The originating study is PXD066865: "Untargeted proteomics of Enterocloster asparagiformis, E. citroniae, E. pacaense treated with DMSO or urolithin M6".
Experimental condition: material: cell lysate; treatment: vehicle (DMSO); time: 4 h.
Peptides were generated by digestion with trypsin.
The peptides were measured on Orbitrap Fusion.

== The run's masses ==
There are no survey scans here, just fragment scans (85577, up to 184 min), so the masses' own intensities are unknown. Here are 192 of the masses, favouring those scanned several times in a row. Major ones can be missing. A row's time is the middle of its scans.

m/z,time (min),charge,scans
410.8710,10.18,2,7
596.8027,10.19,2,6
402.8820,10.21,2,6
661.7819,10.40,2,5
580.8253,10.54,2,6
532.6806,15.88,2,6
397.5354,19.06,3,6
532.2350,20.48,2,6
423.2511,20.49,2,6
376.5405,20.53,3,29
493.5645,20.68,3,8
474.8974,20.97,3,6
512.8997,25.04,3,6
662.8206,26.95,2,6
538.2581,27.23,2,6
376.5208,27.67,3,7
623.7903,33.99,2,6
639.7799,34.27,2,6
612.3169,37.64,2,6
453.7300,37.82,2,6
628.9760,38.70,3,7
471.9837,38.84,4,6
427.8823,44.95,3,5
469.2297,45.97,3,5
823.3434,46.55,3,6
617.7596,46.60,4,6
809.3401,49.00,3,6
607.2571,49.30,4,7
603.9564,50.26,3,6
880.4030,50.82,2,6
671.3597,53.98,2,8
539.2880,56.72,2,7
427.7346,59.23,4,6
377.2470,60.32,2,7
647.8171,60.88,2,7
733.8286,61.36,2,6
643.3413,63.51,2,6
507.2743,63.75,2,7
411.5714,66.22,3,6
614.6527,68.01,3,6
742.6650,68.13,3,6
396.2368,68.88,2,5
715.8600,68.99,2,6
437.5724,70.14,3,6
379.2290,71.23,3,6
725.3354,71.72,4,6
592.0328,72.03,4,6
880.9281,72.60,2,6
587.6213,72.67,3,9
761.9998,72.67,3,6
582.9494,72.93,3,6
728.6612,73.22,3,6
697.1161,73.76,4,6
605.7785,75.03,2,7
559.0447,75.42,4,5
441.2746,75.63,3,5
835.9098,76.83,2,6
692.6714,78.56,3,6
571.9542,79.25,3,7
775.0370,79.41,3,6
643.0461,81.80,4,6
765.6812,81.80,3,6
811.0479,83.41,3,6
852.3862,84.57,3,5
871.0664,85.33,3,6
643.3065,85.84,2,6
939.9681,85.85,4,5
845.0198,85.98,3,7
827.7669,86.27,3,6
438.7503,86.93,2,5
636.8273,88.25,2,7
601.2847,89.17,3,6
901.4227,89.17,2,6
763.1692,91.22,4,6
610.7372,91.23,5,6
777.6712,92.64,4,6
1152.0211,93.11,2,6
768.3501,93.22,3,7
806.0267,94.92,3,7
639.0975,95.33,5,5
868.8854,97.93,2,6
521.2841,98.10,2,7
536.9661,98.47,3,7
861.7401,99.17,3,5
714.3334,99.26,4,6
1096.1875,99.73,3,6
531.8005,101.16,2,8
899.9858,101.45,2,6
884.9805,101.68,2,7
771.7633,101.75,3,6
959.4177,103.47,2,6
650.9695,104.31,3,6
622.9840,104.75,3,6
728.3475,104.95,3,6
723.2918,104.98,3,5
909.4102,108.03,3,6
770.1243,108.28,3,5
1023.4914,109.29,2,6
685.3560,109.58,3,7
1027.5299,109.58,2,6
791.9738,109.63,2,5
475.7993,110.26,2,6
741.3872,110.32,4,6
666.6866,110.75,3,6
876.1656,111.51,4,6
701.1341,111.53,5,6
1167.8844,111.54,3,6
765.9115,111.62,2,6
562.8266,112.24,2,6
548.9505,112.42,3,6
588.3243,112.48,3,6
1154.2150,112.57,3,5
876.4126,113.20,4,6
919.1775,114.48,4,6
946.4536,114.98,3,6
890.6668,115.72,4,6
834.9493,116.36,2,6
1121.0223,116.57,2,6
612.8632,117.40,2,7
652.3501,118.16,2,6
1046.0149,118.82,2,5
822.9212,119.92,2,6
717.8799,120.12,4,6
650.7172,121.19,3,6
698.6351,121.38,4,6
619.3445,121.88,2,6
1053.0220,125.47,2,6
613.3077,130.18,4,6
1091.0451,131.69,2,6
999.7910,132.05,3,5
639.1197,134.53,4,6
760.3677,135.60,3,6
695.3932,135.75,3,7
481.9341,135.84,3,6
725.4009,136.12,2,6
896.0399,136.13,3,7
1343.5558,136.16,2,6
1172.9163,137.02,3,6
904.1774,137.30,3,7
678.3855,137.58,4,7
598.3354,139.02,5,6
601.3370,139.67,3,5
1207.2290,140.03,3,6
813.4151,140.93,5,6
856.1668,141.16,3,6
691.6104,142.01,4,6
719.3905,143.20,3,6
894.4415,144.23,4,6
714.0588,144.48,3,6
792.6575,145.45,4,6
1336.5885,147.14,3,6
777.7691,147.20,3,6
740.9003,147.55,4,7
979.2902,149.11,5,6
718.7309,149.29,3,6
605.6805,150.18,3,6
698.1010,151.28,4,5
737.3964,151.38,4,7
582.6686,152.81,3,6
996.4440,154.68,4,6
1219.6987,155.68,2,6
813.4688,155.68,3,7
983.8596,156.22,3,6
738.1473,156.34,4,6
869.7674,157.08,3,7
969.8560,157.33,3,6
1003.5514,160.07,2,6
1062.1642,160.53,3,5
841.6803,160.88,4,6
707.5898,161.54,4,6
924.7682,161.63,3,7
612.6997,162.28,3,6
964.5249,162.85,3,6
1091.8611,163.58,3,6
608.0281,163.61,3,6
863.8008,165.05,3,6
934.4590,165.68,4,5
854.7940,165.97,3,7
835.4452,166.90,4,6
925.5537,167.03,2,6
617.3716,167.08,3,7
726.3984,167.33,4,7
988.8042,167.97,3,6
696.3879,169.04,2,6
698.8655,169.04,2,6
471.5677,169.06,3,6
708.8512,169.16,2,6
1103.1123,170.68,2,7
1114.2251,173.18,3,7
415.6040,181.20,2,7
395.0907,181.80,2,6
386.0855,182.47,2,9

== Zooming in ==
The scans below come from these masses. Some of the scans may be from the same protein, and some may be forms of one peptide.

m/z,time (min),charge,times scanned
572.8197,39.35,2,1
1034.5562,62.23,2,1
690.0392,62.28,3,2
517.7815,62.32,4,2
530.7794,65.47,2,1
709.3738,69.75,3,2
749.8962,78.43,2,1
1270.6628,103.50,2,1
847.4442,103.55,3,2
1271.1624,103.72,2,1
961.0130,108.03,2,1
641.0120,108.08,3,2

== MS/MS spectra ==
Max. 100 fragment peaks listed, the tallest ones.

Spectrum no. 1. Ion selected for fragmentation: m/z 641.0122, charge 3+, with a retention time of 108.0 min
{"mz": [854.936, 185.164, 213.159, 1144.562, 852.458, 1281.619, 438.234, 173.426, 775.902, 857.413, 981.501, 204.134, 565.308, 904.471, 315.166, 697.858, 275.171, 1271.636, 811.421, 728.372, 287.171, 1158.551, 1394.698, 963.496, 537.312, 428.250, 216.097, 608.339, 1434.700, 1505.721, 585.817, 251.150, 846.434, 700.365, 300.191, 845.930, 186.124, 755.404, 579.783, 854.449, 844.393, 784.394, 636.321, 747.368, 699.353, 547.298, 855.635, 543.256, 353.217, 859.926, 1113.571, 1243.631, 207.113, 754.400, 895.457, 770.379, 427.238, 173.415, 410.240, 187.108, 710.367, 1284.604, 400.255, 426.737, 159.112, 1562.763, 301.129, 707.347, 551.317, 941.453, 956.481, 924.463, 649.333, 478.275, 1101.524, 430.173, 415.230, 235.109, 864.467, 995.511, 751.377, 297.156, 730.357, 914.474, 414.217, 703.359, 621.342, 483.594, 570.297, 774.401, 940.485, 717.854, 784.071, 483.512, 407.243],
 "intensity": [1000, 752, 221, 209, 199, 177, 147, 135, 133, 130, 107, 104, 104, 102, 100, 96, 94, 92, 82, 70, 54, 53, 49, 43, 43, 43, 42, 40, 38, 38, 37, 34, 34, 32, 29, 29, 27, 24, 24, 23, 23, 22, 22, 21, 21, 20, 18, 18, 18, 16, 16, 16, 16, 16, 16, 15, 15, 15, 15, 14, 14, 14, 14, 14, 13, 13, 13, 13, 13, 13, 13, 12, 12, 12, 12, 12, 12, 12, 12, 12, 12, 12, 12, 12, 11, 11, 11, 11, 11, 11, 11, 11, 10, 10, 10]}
Sequence: LVSAGVIHYEPFGIYAGK (0.99)
From: NLPA lipoprotein (CLOSTASPAR_03653, C0D313, [Clostridium] asparagiforme)
Peaks accounted for: 204.134 [y2] | 275.171 [y3] | 438.234 [y4] | 551.317 [y5] | 608.339 [y6] | 755.404 [y7] | 852.458 [y8] | 426.737 [y8^2] | 981.501 [y9] | 1144.562 [y10] | 1281.619 [y11] | 1394.698 [y12] | 697.858 [y12^2] | 775.902 [y14^2] | 811.421 [y15^2] | 854.936 [y16^2] | 570.297 [y16^3] | 904.471 [y17^2] | 213.159 [b2] | 300.191 [b3] | 428.250 [b5] | 186.124 [y2-H2O] | 187.108 [y2-NH3] | 963.496 [y9-H2O] | 845.930 [y16-H2O^2] | 895.457 [y17-H2O^2] | 353.217 [b4-H2O] | 410.240 [b5-H2O] | 185.164 [a2] | 400.255 [a5] | 207.113 [YA-CO internal] | 216.097 [SAG internal] | 235.109 [YA internal] | 251.150 [IH internal] | 301.129 [HY internal] | 315.166 [VSAG internal] | 415.230 [PFGI internal] | 430.173 [HYE internal] | 543.256 [IHYE internal] | 649.333 [PFGIYA internal] | 427.238 [y8^2 iso1] | 846.434 [y16-H2O^2 iso1]

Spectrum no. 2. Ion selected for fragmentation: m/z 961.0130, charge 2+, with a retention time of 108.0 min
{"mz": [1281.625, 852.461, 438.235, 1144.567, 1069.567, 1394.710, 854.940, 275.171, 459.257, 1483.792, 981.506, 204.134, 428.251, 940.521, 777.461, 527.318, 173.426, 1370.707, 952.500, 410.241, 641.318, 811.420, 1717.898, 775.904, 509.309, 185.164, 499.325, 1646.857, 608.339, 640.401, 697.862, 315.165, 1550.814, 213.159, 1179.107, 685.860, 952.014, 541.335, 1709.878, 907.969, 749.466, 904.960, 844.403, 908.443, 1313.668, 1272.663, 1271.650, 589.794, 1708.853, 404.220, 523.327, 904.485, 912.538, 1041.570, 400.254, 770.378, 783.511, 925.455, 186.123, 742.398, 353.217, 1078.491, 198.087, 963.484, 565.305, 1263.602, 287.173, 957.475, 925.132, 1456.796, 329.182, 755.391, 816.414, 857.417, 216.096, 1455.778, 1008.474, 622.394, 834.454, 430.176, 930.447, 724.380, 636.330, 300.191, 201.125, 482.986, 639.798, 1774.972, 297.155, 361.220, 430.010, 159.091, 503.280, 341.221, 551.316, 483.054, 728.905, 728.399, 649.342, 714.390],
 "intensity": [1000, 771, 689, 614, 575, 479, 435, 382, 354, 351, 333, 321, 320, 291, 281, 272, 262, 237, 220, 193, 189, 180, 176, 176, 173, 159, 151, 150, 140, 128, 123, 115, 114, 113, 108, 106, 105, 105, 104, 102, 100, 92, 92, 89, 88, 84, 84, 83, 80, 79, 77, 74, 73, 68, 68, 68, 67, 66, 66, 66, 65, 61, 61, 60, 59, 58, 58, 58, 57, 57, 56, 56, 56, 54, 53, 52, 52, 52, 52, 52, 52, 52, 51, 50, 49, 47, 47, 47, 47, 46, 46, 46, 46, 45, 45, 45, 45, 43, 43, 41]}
The same neutral mass as scan 1, at another charge and at about the same time. Shared peaks include that scan's y10, y11, y12, y12^2, y14^2, y15^2, y16^2 and y17^2.
Sequence: LVSAGVIHYEPFGIYAGK (0.99)
From: NLPA lipoprotein (CLOSTASPAR_03653, C0D313, [Clostridium] asparagiforme)
Peaks accounted for: 204.134 [y2] | 275.171 [y3] | 438.235 [y4] | 551.316 [y5] | 608.339 [y6] | 852.461 [y8] | 981.506 [y9] | 1144.567 [y10] | 1281.625 [y11] | 641.318 [y11^2] | 1394.710 [y12] | 697.862 [y12^2] | 1550.814 [y14] | 775.904 [y14^2] | 811.420 [y15^2] | 1708.853 [y16] | 854.940 [y16^2] | 904.485 [y17^2] | 213.159 [b2] | 300.191 [b3] | 428.251 [b5] | 527.318 [b6] | 640.401 [b7] | 777.461 [b8] | 940.521 [b9] | 1069.567 [b10] | 1313.668 [b12] | 1370.707 [b13] | 685.860 [b13^2] | 1483.792 [b14] | 742.398 [b14^2] | 1646.857 [b15] | 1717.898 [b16] | 186.123 [y2-H2O] | 963.484 [y9-H2O] | 1263.602 [y11-H2O] | 353.217 [b4-H2O] | 410.241 [b5-H2O] | 509.309 [b6-H2O] | 622.394 [b7-H2O] | 185.164 [a2] | 400.254 [a5] | 499.325 [a6] | 749.466 [a8] | 1041.570 [a10] | 952.014 [precursor-H2O^2] | 952.500 [precursor-NH3^2] | 198.087 [SAG-H2O internal] | 216.096 [SAG internal] | 315.165 [VSAG internal]

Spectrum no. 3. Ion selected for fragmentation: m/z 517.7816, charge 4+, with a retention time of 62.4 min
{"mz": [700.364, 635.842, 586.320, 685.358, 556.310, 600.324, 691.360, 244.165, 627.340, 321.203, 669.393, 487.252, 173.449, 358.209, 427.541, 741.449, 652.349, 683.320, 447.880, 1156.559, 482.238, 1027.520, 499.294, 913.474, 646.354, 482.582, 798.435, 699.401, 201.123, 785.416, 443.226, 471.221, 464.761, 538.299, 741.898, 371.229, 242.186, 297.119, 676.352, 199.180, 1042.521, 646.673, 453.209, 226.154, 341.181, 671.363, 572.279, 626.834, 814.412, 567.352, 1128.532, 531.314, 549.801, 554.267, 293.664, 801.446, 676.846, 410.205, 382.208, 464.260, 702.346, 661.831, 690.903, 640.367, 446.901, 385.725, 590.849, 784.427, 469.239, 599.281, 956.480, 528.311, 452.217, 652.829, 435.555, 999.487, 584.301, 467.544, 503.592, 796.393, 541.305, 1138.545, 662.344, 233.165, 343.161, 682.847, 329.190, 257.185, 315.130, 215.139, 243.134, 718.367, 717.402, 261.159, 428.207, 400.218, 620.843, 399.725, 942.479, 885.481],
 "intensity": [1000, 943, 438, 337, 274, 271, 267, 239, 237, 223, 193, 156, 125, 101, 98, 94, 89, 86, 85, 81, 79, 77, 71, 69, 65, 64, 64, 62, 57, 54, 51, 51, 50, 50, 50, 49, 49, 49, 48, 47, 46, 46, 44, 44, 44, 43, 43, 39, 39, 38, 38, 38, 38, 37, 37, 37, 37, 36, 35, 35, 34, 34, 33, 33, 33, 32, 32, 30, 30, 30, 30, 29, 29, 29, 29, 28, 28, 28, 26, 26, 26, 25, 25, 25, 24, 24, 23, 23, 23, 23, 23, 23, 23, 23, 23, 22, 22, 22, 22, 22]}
Sequence: LKEGAGLEATRNEIVENPK (0.99)
From: NLPA lipoprotein (CLOSTASPAR_03653, C0D313, [Clostridium] asparagiforme)
Peaks accounted for: 244.165 [y2] | 358.209 [y3] | 487.252 [y4] | 586.320 [y5] | 293.664 [y5^2] | 699.401 [y6] | 549.801 [y9^2] | 600.324 [y10^2] | 635.842 [y11^2] | 700.364 [y12^2] | 785.416 [y14^2] | 652.349 [y18^3] | 242.186 [b2] | 371.229 [b3] | 556.310 [b6] | 669.393 [b7] | 798.435 [b8] | 399.725 [b8^2] | 620.843 [b12^2] | 685.358 [b13^2] | 741.898 [b14^2] | 226.154 [y2-H2O] | 341.181 [y3-NH3] | 469.239 [y4-H2O] | 626.834 [y11-H2O^2] | 691.360 [y12-H2O^2] | 538.299 [b6-H2O] | 676.352 [b13-H2O^2] | 676.846 [b13-NH3^2] | 528.311 [a6] | 215.139 [LE-CO internal] | 243.134 [LE internal] | 315.130 [EGAG internal] | 343.161 [VEN internal]

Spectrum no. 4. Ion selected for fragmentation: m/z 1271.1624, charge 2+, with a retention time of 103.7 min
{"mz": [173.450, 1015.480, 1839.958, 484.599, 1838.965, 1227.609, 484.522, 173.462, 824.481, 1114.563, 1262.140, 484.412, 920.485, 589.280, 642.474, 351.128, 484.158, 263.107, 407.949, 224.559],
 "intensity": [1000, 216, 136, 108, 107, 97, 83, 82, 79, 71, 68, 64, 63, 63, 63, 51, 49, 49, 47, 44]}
Sequence: TTDLSALPDKATVLVPNDVTNEAR isolated at M+1 (0.60)
From: NLPA lipoprotein (CLOSTASPAR_03653, C0D313, [Clostridium] asparagiforme), if the peptide is right
Peaks accounted for: 1015.480 [y9] | 1114.563 [y10] | 1227.609 [y11] | 1838.965 [y17] | 589.280 [b6] | 1262.140 [precursor-NH3^2] | 1839.958 [y17 iso1]

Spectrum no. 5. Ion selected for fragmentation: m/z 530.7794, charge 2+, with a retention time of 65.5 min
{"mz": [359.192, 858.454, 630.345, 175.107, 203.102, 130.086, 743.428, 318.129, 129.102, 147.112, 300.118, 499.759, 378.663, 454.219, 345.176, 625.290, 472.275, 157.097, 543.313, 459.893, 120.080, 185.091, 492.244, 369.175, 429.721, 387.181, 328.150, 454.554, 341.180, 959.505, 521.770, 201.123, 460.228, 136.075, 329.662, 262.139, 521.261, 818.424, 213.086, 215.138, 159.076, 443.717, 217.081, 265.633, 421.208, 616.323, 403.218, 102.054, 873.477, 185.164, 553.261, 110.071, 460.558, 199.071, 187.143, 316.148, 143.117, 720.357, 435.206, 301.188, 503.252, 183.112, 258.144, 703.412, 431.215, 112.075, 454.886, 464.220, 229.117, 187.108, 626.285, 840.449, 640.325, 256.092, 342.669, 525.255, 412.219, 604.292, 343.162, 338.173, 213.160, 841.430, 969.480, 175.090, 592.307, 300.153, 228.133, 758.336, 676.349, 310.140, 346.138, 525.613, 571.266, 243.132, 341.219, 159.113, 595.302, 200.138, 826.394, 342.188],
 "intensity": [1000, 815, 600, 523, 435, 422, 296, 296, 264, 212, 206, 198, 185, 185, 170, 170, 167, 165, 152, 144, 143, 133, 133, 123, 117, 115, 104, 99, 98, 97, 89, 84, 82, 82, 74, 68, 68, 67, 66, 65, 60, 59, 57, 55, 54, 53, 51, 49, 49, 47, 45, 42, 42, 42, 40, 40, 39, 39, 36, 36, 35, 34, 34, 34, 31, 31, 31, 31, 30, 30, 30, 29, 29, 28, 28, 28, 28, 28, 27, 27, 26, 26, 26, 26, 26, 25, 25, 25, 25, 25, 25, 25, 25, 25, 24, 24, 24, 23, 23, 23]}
Sequence: TTDLSALPDK (0.99)
From: NLPA lipoprotein (CLOSTASPAR_03653, C0D313, [Clostridium] asparagiforme)
Peaks accounted for: 147.112 [y1] | 262.139 [y2] | 359.192 [y3] | 472.275 [y4] | 543.313 [y5] | 630.345 [y6] | 743.428 [y7] | 858.454 [y8] | 959.505 [y9] | 203.102 [b2] | 318.129 [b3] | 431.215 [b4] | 129.102 [y1-H2O] | 130.086 [y1-NH3] | 341.180 [y3-H2O] | 840.449 [y8-H2O] | 841.430 [y8-NH3] | 185.091 [b2-H2O] | 300.118 [b3-H2O] | 571.266 [b6-H2O] | 175.107 [a2] | 403.218 [a4] | 521.770 [precursor-H2O^2] | 159.076 [SA internal] | 183.112 [LS-H2O internal] | 199.071 [TD-H2O internal] | 201.123 [LS internal] | 213.086 [PD internal] | 217.081 [TD internal] | 229.117 [DL internal] | 316.148 [DLS internal]

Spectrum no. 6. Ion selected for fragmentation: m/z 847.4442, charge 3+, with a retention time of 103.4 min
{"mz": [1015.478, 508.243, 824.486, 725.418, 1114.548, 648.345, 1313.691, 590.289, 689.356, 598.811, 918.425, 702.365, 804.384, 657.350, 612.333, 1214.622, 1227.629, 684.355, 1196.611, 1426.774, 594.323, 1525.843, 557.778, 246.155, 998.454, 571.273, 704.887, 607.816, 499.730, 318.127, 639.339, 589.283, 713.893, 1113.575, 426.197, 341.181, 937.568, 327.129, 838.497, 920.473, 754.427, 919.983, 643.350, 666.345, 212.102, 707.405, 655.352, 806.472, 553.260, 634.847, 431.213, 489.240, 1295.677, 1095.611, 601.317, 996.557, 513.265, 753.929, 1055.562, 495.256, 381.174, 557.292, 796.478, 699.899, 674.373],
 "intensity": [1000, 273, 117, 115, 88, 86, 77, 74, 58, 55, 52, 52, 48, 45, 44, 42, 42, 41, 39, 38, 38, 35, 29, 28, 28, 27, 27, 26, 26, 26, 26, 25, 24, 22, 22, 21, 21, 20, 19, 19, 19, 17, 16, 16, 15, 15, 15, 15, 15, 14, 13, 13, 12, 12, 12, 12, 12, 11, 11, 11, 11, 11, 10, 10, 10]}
Sequence: TTDLSALPDKATVLVPNDVTNEAR (0.99)
From: NLPA lipoprotein (CLOSTASPAR_03653, C0D313, [Clostridium] asparagiforme)
Peaks accounted for: 246.155 [y2] | 489.240 [y4] | 590.289 [y5] | 689.356 [y6] | 804.384 [y7] | 918.425 [y8] | 1015.478 [y9] | 508.243 [y9^2] | 1114.548 [y10] | 557.778 [y10^2] | 1227.629 [y11] | 919.983 [y17^2] | 1055.562 [y20^2] | 318.127 [b3] | 431.213 [b4] | 589.283 [b6] | 702.365 [b7] | 1113.575 [b11] | 557.292 [b11^2] | 1214.622 [b12] | 607.816 [b12^2] | 1313.691 [b13] | 657.350 [b13^2] | 1426.774 [b14] | 713.893 [b14^2] | 1525.843 [b15] | 998.454 [y9-NH3] | 499.730 [y9-NH3^2] | 571.273 [b6-H2O] | 684.355 [b7-H2O] | 513.265 [b10-NH3^2] | 1196.611 [b12-H2O] | 598.811 [b12-H2O^2] | 1295.677 [b13-H2O] | 648.345 [b13-H2O^2] | 704.887 [b14-H2O^2] | 754.427 [b15-H2O^2] | 674.373 [a7] | 212.102 [PN internal] | 327.129 [PND internal] | 341.181 [PDK internal] | 426.197 [VPND internal] | 612.333 [PDKATV internal]

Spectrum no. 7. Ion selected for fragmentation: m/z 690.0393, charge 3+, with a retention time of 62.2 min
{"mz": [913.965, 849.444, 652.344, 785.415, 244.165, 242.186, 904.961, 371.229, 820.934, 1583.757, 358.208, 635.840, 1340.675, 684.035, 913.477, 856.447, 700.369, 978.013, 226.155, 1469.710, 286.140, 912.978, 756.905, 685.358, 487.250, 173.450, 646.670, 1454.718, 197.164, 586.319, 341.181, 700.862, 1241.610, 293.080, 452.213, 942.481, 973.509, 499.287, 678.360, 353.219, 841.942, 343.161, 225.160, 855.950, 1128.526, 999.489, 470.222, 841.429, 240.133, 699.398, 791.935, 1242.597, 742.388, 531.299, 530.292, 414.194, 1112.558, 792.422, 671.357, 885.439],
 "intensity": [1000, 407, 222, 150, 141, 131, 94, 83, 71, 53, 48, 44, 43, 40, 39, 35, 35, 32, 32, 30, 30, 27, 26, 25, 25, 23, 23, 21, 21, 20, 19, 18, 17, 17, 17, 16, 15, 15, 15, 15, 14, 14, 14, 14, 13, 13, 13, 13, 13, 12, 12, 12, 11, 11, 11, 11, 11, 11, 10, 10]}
The same neutral mass as scan 3, at another charge and at about the same time. The peaks in common include scan 3's y3, y4, y5, y6, y11^2, y12^2, y14^2 and y18^3.
Sequence: LKEGAGLEATRNEIVENPK (0.99)
From: NLPA lipoprotein (CLOSTASPAR_03653, C0D313, [Clostridium] asparagiforme)
Peaks accounted for: 244.165 [y2] | 358.208 [y3] | 487.250 [y4] | 586.319 [y5] | 699.398 [y6] | 942.481 [y8] | 635.840 [y11^2] | 700.369 [y12^2] | 756.905 [y13^2] | 785.415 [y14^2] | 820.934 [y15^2] | 849.444 [y16^2] | 913.965 [y17^2] | 978.013 [y18^2] | 652.344 [y18^3] | 242.186 [b2] | 371.229 [b3] | 499.287 [b5] | 685.358 [b13^2] | 855.950 [b16^2] | 912.978 [b17^2] | 226.155 [y2-H2O] | 341.181 [y3-NH3] | 470.222 [y4-NH3] | 904.961 [y17-H2O^2] | 225.160 [b2-NH3] | 353.219 [b3-H2O] | 684.035 [precursor-H2O^3] | 343.161 [VEN internal] | 913.477 [b17^2 iso1]

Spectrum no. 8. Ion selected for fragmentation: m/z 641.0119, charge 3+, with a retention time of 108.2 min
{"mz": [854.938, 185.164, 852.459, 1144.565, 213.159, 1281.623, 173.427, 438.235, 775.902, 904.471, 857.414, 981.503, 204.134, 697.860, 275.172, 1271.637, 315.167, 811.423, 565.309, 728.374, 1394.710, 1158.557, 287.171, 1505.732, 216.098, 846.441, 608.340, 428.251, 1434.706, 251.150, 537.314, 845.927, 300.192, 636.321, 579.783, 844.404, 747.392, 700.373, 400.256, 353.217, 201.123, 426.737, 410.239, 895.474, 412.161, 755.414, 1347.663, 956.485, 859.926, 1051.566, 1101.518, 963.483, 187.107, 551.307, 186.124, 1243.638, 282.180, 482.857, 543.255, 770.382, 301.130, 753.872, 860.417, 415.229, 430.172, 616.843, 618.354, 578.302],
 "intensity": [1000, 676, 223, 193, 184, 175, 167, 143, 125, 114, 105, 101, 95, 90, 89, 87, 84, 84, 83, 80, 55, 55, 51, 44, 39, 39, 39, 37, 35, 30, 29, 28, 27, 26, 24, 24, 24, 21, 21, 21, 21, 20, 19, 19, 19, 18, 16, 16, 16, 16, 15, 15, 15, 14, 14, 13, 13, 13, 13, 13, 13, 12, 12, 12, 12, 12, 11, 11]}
Same precursor as scan 1 and at about the same time. The peaks in common include scan 1's y10, y11, y12, y12^2, y14^2, y15^2, y16^2 and y17^2.
Sequence: LVSAGVIHYEPFGIYAGK (0.99)
From: NLPA lipoprotein (CLOSTASPAR_03653, C0D313, [Clostridium] asparagiforme)
Peaks accounted for: 204.134 [y2] | 275.172 [y3] | 438.235 [y4] | 608.340 [y6] | 755.414 [y7] | 852.459 [y8] | 426.737 [y8^2] | 981.503 [y9] | 1144.565 [y10] | 1281.623 [y11] | 1394.710 [y12] | 697.860 [y12^2] | 747.392 [y13^2] | 775.902 [y14^2] | 811.423 [y15^2] | 854.938 [y16^2] | 904.471 [y17^2] | 213.159 [b2] | 300.192 [b3] | 428.251 [b5] | 186.124 [y2-H2O] | 187.107 [y2-NH3] | 845.927 [y16-H2O^2] | 895.474 [y17-H2O^2] | 282.180 [b3-H2O] | 353.217 [b4-H2O] | 410.239 [b5-H2O] | 1051.566 [b10-H2O] | 185.164 [a2] | 400.256 [a5] | 216.098 [SAG internal] | 251.150 [IH internal] | 301.130 [HY internal] | 315.167 [VSAG internal] | 412.161 [HYE-H2O internal] | 430.172 [HYE internal] | 543.255 [IHYE internal]

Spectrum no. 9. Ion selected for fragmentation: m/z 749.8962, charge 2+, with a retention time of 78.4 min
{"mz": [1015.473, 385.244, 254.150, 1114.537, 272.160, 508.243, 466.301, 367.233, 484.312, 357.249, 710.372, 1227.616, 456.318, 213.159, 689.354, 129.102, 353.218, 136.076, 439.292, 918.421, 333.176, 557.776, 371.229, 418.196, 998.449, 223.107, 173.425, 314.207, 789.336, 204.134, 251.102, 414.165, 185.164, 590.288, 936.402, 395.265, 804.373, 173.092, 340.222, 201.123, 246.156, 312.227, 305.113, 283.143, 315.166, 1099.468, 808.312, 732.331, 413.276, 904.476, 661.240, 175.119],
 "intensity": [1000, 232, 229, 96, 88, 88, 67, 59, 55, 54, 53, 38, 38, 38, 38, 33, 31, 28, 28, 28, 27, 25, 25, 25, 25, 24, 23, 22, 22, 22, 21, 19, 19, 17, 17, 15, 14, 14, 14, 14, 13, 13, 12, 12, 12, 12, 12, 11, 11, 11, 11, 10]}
Relative to scan 6, the neutral mass is about 1041.53 Da lighter. Recurring here: that scan's y2, y5, y6, y8, y9, y9^2, y10 and y10^2. Shifted by that mass: scan 6's b12 to 173.092 (b2 here), b13 to 272.160 (b3 here), b14 to 385.244 (b4 here), b15 to 484.312 (b5 here).
Sequence: ATVLVPNDVTNEAR (0.99)
From: NLPA lipoprotein (CLOSTASPAR_03653, C0D313, [Clostridium] asparagiforme)
Peaks accounted for: 175.119 [y1] | 246.156 [y2] | 590.288 [y5] | 689.354 [y6] | 918.421 [y8] | 1015.473 [y9] | 508.243 [y9^2] | 1114.537 [y10] | 557.776 [y10^2] | 173.092 [b2] | 272.160 [b3] | 385.244 [b4] | 484.312 [b5] | 998.449 [y9-NH3] | 254.150 [b3-H2O] | 367.233 [b4-H2O] | 466.301 [b5-H2O] | 357.249 [a4] | 456.318 [a5] | 185.164 [VL-CO internal] | 201.123 [TV internal] | 213.159 [VL internal] | 312.227 [VLV internal] | 314.207 [TVL internal] | 315.166 [VTN internal] | 413.276 [TVLV internal]

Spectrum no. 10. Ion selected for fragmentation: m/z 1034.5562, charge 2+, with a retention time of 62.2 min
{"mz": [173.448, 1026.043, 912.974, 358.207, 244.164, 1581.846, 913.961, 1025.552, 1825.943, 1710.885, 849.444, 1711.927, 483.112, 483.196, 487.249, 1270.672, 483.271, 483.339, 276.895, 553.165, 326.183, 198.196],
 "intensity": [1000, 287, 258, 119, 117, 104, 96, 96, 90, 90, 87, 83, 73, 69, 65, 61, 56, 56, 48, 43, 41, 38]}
Same neutral mass as scan 3, at another charge and at about the same time. The peaks in common include scan 3's y2, y3 and y4.
Sequence: LKEGAGLEATRNEIVENPK (0.90)
From: NLPA lipoprotein (CLOSTASPAR_03653, C0D313, [Clostridium] asparagiforme)
Peaks accounted for: 244.164 [y2] | 358.207 [y3] | 487.249 [y4] | 1270.672 [y11] | 849.444 [y16^2] | 913.961 [y17^2] | 1581.846 [b15] | 1710.885 [b16] | 912.974 [b17^2] | 1025.552 [precursor-H2O^2] | 1026.043 [precursor-NH3^2]

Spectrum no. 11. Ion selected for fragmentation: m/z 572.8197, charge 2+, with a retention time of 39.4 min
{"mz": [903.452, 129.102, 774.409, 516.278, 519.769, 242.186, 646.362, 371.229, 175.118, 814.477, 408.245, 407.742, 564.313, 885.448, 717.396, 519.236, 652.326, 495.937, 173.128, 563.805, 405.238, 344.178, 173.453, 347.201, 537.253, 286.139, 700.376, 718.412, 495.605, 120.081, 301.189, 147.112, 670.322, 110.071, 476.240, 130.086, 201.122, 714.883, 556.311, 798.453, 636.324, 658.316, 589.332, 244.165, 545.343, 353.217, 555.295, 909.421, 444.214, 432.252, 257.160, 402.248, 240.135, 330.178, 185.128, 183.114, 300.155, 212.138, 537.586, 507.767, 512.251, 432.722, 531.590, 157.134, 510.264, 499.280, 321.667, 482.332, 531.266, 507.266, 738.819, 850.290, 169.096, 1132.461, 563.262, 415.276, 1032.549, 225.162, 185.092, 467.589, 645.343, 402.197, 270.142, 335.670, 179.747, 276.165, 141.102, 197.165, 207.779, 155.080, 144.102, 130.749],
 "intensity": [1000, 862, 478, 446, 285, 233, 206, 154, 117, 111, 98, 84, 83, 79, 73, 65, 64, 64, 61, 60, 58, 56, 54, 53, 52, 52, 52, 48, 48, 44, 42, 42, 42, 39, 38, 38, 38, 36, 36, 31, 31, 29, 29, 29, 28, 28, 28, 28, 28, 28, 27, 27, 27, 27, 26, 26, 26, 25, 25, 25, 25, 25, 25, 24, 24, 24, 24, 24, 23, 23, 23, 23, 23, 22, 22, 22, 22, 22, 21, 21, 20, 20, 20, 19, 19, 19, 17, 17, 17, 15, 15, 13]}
Relative to scan 7, this peptide measures about 923.47 Da lighter. Recurring here: scan 7's b2, b3 and b5. Shifted by that mass, divided by the ion's charge: that scan's y18^2 to 516.278 (y10^2 here).
Sequence: LKEGAGLEATR (0.99)
From: NLPA lipoprotein (CLOSTASPAR_03653, C0D313, [Clostridium] asparagiforme)
Peaks accounted for: 175.118 [y1] | 276.165 [y2] | 347.201 [y3] | 476.240 [y4] | 589.332 [y5] | 646.362 [y6] | 717.396 [y7] | 774.409 [y8] | 903.452 [y9] | 516.278 [y10^2] | 242.186 [b2] | 371.229 [b3] | 499.280 [b5] | 556.311 [b6] | 330.178 [y3-NH3] | 700.376 [y7-NH3] | 885.448 [y9-H2O] | 507.266 [y10-H2O^2] | 507.767 [y10-NH3^2] | 225.162 [b2-NH3] | 353.217 [b3-H2O] | 270.142 [b6-NH3^2] | 563.805 [precursor-H2O^2] | 564.313 [precursor-NH3^2] | 300.155 [GLE internal]

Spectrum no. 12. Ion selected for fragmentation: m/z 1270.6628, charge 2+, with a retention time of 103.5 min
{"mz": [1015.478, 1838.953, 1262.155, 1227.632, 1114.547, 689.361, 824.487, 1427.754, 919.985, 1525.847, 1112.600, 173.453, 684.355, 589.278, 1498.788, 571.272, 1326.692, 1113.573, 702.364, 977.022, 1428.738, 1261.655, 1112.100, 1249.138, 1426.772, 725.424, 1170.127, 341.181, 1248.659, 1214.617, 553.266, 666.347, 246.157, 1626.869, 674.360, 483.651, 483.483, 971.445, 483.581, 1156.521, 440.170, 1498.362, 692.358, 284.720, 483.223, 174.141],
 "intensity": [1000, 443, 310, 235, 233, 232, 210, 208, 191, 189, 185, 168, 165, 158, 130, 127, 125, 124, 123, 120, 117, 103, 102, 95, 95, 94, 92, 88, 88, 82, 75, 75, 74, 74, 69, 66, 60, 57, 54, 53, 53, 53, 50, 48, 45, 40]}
The same neutral mass as scan 6, in a different charge state and at about the same time. The peaks in common include that scan's b14, b15, y2, y6, y9, y10, y11 and y17^2.
Sequence: TTDLSALPDKATVLVPNDVTNEAR (0.99)
From: NLPA lipoprotein (CLOSTASPAR_03653, C0D313, [Clostridium] asparagiforme)
Peaks accounted for: 246.157 [y2] | 689.361 [y6] | 1015.478 [y9] | 1114.547 [y10] | 1227.632 [y11] | 1326.692 [y12] | 1427.754 [y13] | 1498.788 [y14] | 1626.869 [y15] | 1838.953 [y17] | 919.985 [y17^2] | 1112.100 [y21^2] | 589.278 [b6] | 702.364 [b7] | 1113.573 [b11] | 1214.617 [b12] | 1426.772 [b14] | 1525.847 [b15] | 571.272 [b6-H2O] | 684.355 [b7-H2O] | 1261.655 [precursor-H2O^2] | 1262.155 [precursor-NH3^2] | 341.181 [PDK internal] | 1112.600 [y21^2 iso1]

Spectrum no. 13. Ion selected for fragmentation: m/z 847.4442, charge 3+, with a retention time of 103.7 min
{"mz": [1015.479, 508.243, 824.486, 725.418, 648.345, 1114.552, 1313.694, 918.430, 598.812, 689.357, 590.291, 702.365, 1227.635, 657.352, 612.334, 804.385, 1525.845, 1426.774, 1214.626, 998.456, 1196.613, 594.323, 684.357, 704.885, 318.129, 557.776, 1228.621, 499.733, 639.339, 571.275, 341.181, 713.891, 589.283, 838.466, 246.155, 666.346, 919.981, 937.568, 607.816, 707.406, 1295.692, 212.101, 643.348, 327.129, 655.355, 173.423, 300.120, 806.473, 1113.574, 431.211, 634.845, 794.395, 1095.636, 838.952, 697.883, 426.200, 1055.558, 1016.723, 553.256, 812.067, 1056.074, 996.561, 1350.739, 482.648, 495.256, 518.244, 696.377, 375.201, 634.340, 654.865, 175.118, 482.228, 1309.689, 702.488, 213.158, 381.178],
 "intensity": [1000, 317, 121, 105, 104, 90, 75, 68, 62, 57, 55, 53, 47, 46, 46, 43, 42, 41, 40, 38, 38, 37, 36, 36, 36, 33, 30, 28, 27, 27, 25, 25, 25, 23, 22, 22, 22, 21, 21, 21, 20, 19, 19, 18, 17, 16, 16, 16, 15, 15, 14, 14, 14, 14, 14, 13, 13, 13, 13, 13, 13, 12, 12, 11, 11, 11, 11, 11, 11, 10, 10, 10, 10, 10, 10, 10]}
The same precursor as scan 6 and at about the same time. Shared peaks include scan 6's y8, y9, y9^2, y10, y10^2, y11, y17^2 and y20^2.
Sequence: TTDLSALPDKATVLVPNDVTNEAR (0.99)
From: NLPA lipoprotein (CLOSTASPAR_03653, C0D313, [Clostridium] asparagiforme)
Peaks accounted for: 175.118 [y1] | 246.155 [y2] | 375.201 [y3] | 590.291 [y5] | 689.357 [y6] | 804.385 [y7] | 918.430 [y8] | 1015.479 [y9] | 508.243 [y9^2] | 1114.552 [y10] | 557.776 [y10^2] | 1227.635 [y11] | 919.981 [y17^2] | 1055.558 [y20^2] | 318.129 [b3] | 431.211 [b4] | 518.244 [b5] | 589.283 [b6] | 702.365 [b7] | 1113.574 [b11] | 1214.626 [b12] | 607.816 [b12^2] | 1313.694 [b13] | 657.352 [b13^2] | 1426.774 [b14] | 713.891 [b14^2] | 1525.845 [b15] | 998.456 [y9-NH3] | 499.733 [y9-NH3^2] | 300.120 [b3-H2O] | 571.275 [b6-H2O] | 684.357 [b7-H2O] | 1196.613 [b12-H2O] | 598.812 [b12-H2O^2] | 1295.692 [b13-H2O] | 648.345 [b13-H2O^2] | 704.885 [b14-H2O^2] | 212.101 [PN internal] | 213.158 [VL internal] | 327.129 [PND internal] | 341.181 [PDK internal] | 426.200 [VPND internal] | 612.334 [PDKATV internal]

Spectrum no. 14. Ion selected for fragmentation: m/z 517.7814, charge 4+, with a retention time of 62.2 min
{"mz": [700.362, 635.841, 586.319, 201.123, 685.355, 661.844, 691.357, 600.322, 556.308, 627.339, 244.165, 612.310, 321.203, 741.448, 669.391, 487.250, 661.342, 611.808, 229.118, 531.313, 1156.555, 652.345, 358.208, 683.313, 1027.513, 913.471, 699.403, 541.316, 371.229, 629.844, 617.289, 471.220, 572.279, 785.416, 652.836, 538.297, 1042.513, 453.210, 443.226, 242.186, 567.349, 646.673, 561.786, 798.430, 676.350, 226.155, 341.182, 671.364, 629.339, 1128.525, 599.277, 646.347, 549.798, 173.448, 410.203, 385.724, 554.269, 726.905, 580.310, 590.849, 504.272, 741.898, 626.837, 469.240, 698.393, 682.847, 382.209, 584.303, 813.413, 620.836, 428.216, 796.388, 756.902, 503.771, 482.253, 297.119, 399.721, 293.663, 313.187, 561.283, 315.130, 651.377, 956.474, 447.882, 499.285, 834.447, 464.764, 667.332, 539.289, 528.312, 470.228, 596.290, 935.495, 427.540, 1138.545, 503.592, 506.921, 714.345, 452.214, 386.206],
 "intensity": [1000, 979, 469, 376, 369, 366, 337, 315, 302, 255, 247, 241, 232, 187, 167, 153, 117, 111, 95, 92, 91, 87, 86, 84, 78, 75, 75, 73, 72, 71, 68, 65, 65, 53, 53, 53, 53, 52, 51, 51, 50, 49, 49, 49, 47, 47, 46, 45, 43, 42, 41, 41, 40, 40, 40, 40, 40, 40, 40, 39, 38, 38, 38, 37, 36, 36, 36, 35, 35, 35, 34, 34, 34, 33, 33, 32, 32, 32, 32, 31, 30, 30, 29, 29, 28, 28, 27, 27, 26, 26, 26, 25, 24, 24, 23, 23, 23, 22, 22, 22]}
The same neutral mass as scan 7, at another charge and at about the same time. Shared peaks include scan 7's y4, y5, y6, y11^2, y12^2, y13^2, y14^2 and y18^3.
Sequence: LKEGAGLEATRNEIVENPK (0.99)
From: NLPA lipoprotein (CLOSTASPAR_03653, C0D313, [Clostridium] asparagiforme)
Peaks accounted for: 244.165 [y2] | 358.208 [y3] | 487.250 [y4] | 586.319 [y5] | 293.663 [y5^2] | 699.403 [y6] | 549.798 [y9^2] | 600.322 [y10^2] | 635.841 [y11^2] | 700.362 [y12^2] | 756.902 [y13^2] | 785.416 [y14^2] | 652.345 [y18^3] | 242.186 [b2] | 371.229 [b3] | 499.285 [b5] | 556.308 [b6] | 669.391 [b7] | 798.430 [b8] | 399.721 [b8^2] | 620.836 [b12^2] | 685.355 [b13^2] | 741.898 [b14^2] | 226.155 [y2-H2O] | 341.182 [y3-NH3] | 469.240 [y4-H2O] | 470.228 [y4-NH3] | 626.837 [y11-H2O^2] | 691.357 [y12-H2O^2] | 538.297 [b6-H2O] | 651.377 [b7-H2O] | 676.350 [b13-H2O^2] | 528.312 [a6] | 201.123 [VE-CO internal] | 229.118 [VE internal] | 315.130 [EGAG internal] | 386.206 [KEGA internal]

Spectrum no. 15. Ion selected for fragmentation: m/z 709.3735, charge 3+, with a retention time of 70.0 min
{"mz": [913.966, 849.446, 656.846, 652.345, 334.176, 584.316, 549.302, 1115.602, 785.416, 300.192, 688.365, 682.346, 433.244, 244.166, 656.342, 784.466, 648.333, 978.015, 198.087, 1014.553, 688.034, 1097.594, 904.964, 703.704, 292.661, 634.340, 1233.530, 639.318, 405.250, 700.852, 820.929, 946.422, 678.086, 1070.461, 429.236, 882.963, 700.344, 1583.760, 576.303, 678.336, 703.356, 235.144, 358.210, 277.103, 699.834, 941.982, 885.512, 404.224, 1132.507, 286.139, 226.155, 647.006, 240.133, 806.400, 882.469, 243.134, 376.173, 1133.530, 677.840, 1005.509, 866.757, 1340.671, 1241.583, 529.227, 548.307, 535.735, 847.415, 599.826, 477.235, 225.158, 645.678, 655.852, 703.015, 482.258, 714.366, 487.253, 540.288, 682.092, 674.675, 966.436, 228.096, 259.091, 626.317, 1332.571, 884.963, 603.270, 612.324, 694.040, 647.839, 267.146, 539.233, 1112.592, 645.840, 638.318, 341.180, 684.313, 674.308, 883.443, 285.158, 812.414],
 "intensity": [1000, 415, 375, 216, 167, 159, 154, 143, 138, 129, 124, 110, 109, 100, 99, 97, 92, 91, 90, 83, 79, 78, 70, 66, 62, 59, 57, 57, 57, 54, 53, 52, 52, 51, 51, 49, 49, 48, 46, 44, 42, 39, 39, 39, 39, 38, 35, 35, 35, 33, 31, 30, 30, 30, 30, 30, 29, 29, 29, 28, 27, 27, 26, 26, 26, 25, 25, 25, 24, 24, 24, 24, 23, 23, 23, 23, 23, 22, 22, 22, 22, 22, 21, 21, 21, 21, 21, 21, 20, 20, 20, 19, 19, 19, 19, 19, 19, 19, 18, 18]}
Sequence: LK(+58.01)EGAGLEATRNEIVENPK (0.30)
From: NLPA lipoprotein (CLOSTASPAR_03653, C0D313, [Clostridium] asparagiforme), if the peptide is right
Peaks accounted for: 244.166 [y2] | 358.210 [y3] | 487.253 [y4] | 785.416 [y14^2] | 820.929 [y15^2] | 849.446 [y16^2] | 913.966 [y17^2] | 300.192 [b2] | 429.236 [b3] | 714.366 [b13^2] | 884.963 [b16^2] | 941.982 [b17^2] | 226.155 [y2-H2O] | 341.180 [y3-NH3] | 812.414 [y15-NH3^2] | 904.964 [y17-H2O^2] | 703.704 [precursor-NH3^3]

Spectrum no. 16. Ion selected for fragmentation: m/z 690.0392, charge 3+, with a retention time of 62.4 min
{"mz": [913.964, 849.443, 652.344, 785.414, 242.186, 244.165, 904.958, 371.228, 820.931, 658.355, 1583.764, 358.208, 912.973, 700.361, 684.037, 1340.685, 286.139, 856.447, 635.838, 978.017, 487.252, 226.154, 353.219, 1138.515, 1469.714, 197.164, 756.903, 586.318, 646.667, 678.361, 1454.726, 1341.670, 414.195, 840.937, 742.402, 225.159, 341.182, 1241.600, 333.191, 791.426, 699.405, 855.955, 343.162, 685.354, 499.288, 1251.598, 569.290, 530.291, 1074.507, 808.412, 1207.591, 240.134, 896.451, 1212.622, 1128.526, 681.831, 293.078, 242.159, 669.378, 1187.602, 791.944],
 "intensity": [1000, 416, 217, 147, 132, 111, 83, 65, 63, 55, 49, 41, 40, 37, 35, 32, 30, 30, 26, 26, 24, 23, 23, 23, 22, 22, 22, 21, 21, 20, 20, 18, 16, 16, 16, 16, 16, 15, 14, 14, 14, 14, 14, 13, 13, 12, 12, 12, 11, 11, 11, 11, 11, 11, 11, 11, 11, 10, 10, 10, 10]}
The same precursor as scan 7 and at about the same time. Recurring here: that scan's y12^2, y13^2, y14^2, y15^2, y16^2, y17^2, y18^2 and y18^3.
Sequence: LKEGAGLEATRNEIVENPK (0.99)
From: NLPA lipoprotein (CLOSTASPAR_03653, C0D313, [Clostridium] asparagiforme)
Peaks accounted for: 244.165 [y2] | 358.208 [y3] | 487.252 [y4] | 586.318 [y5] | 699.405 [y6] | 635.838 [y11^2] | 700.361 [y12^2] | 756.903 [y13^2] | 785.414 [y14^2] | 820.931 [y15^2] | 849.443 [y16^2] | 913.964 [y17^2] | 978.017 [y18^2] | 652.344 [y18^3] | 242.186 [b2] | 371.228 [b3] | 499.288 [b5] | 685.354 [b13^2] | 791.426 [b15^2] | 855.955 [b16^2] | 912.973 [b17^2] | 226.154 [y2-H2O] | 341.182 [y3-NH3] | 569.290 [y5-NH3] | 840.937 [y16-NH3^2] | 904.958 [y17-H2O^2] | 225.159 [b2-NH3] | 353.219 [b3-H2O] | 684.037 [precursor-H2O^3] | 343.162 [VEN internal]

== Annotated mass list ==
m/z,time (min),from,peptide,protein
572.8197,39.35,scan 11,LKEGAGLEATR,NLPA lipoprotein (C0D313)
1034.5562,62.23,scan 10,LKEGAGLEATRNEIVENPK,NLPA lipoprotein (C0D313)
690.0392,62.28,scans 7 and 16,LKEGAGLEATRNEIVENPK,NLPA lipoprotein (C0D313)
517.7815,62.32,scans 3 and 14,LKEGAGLEATRNEIVENPK,NLPA lipoprotein (C0D313)
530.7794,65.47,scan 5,TTDLSALPDK,NLPA lipoprotein (C0D313)
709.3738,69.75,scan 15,LK(+58.01)EGAGLEATRNEIVENPK (only a guess),"NLPA lipoprotein (C0D313), if the peptide is right"
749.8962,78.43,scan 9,ATVLVPNDVTNEAR,NLPA lipoprotein (C0D313)
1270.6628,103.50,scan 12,TTDLSALPDKATVLVPNDVTNEAR,NLPA lipoprotein (C0D313)
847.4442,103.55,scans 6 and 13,TTDLSALPDKATVLVPNDVTNEAR,NLPA lipoprotein (C0D313)
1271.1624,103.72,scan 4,TTDLSALPDKATVLVPNDVTNEAR isolated at M+1 (uncertain),"NLPA lipoprotein (C0D313), if the peptide is right"
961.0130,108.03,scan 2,LVSAGVIHYEPFGIYAGK,NLPA lipoprotein (C0D313)
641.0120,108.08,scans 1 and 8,LVSAGVIHYEPFGIYAGK,NLPA lipoprotein (C0D313)

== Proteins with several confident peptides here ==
- Scans 1, 2, 3, 5, 6, 7, 8, 9, 10, 11, 12, 13, 14 and 16: 6 peptides of NLPA lipoprotein (CLOSTASPAR_03653, C0D313, [Clostridium] asparagiforme). These scans cover residues 137-178 and 191-209 of its 306 residues. Scans 4 and 15 may belong here too.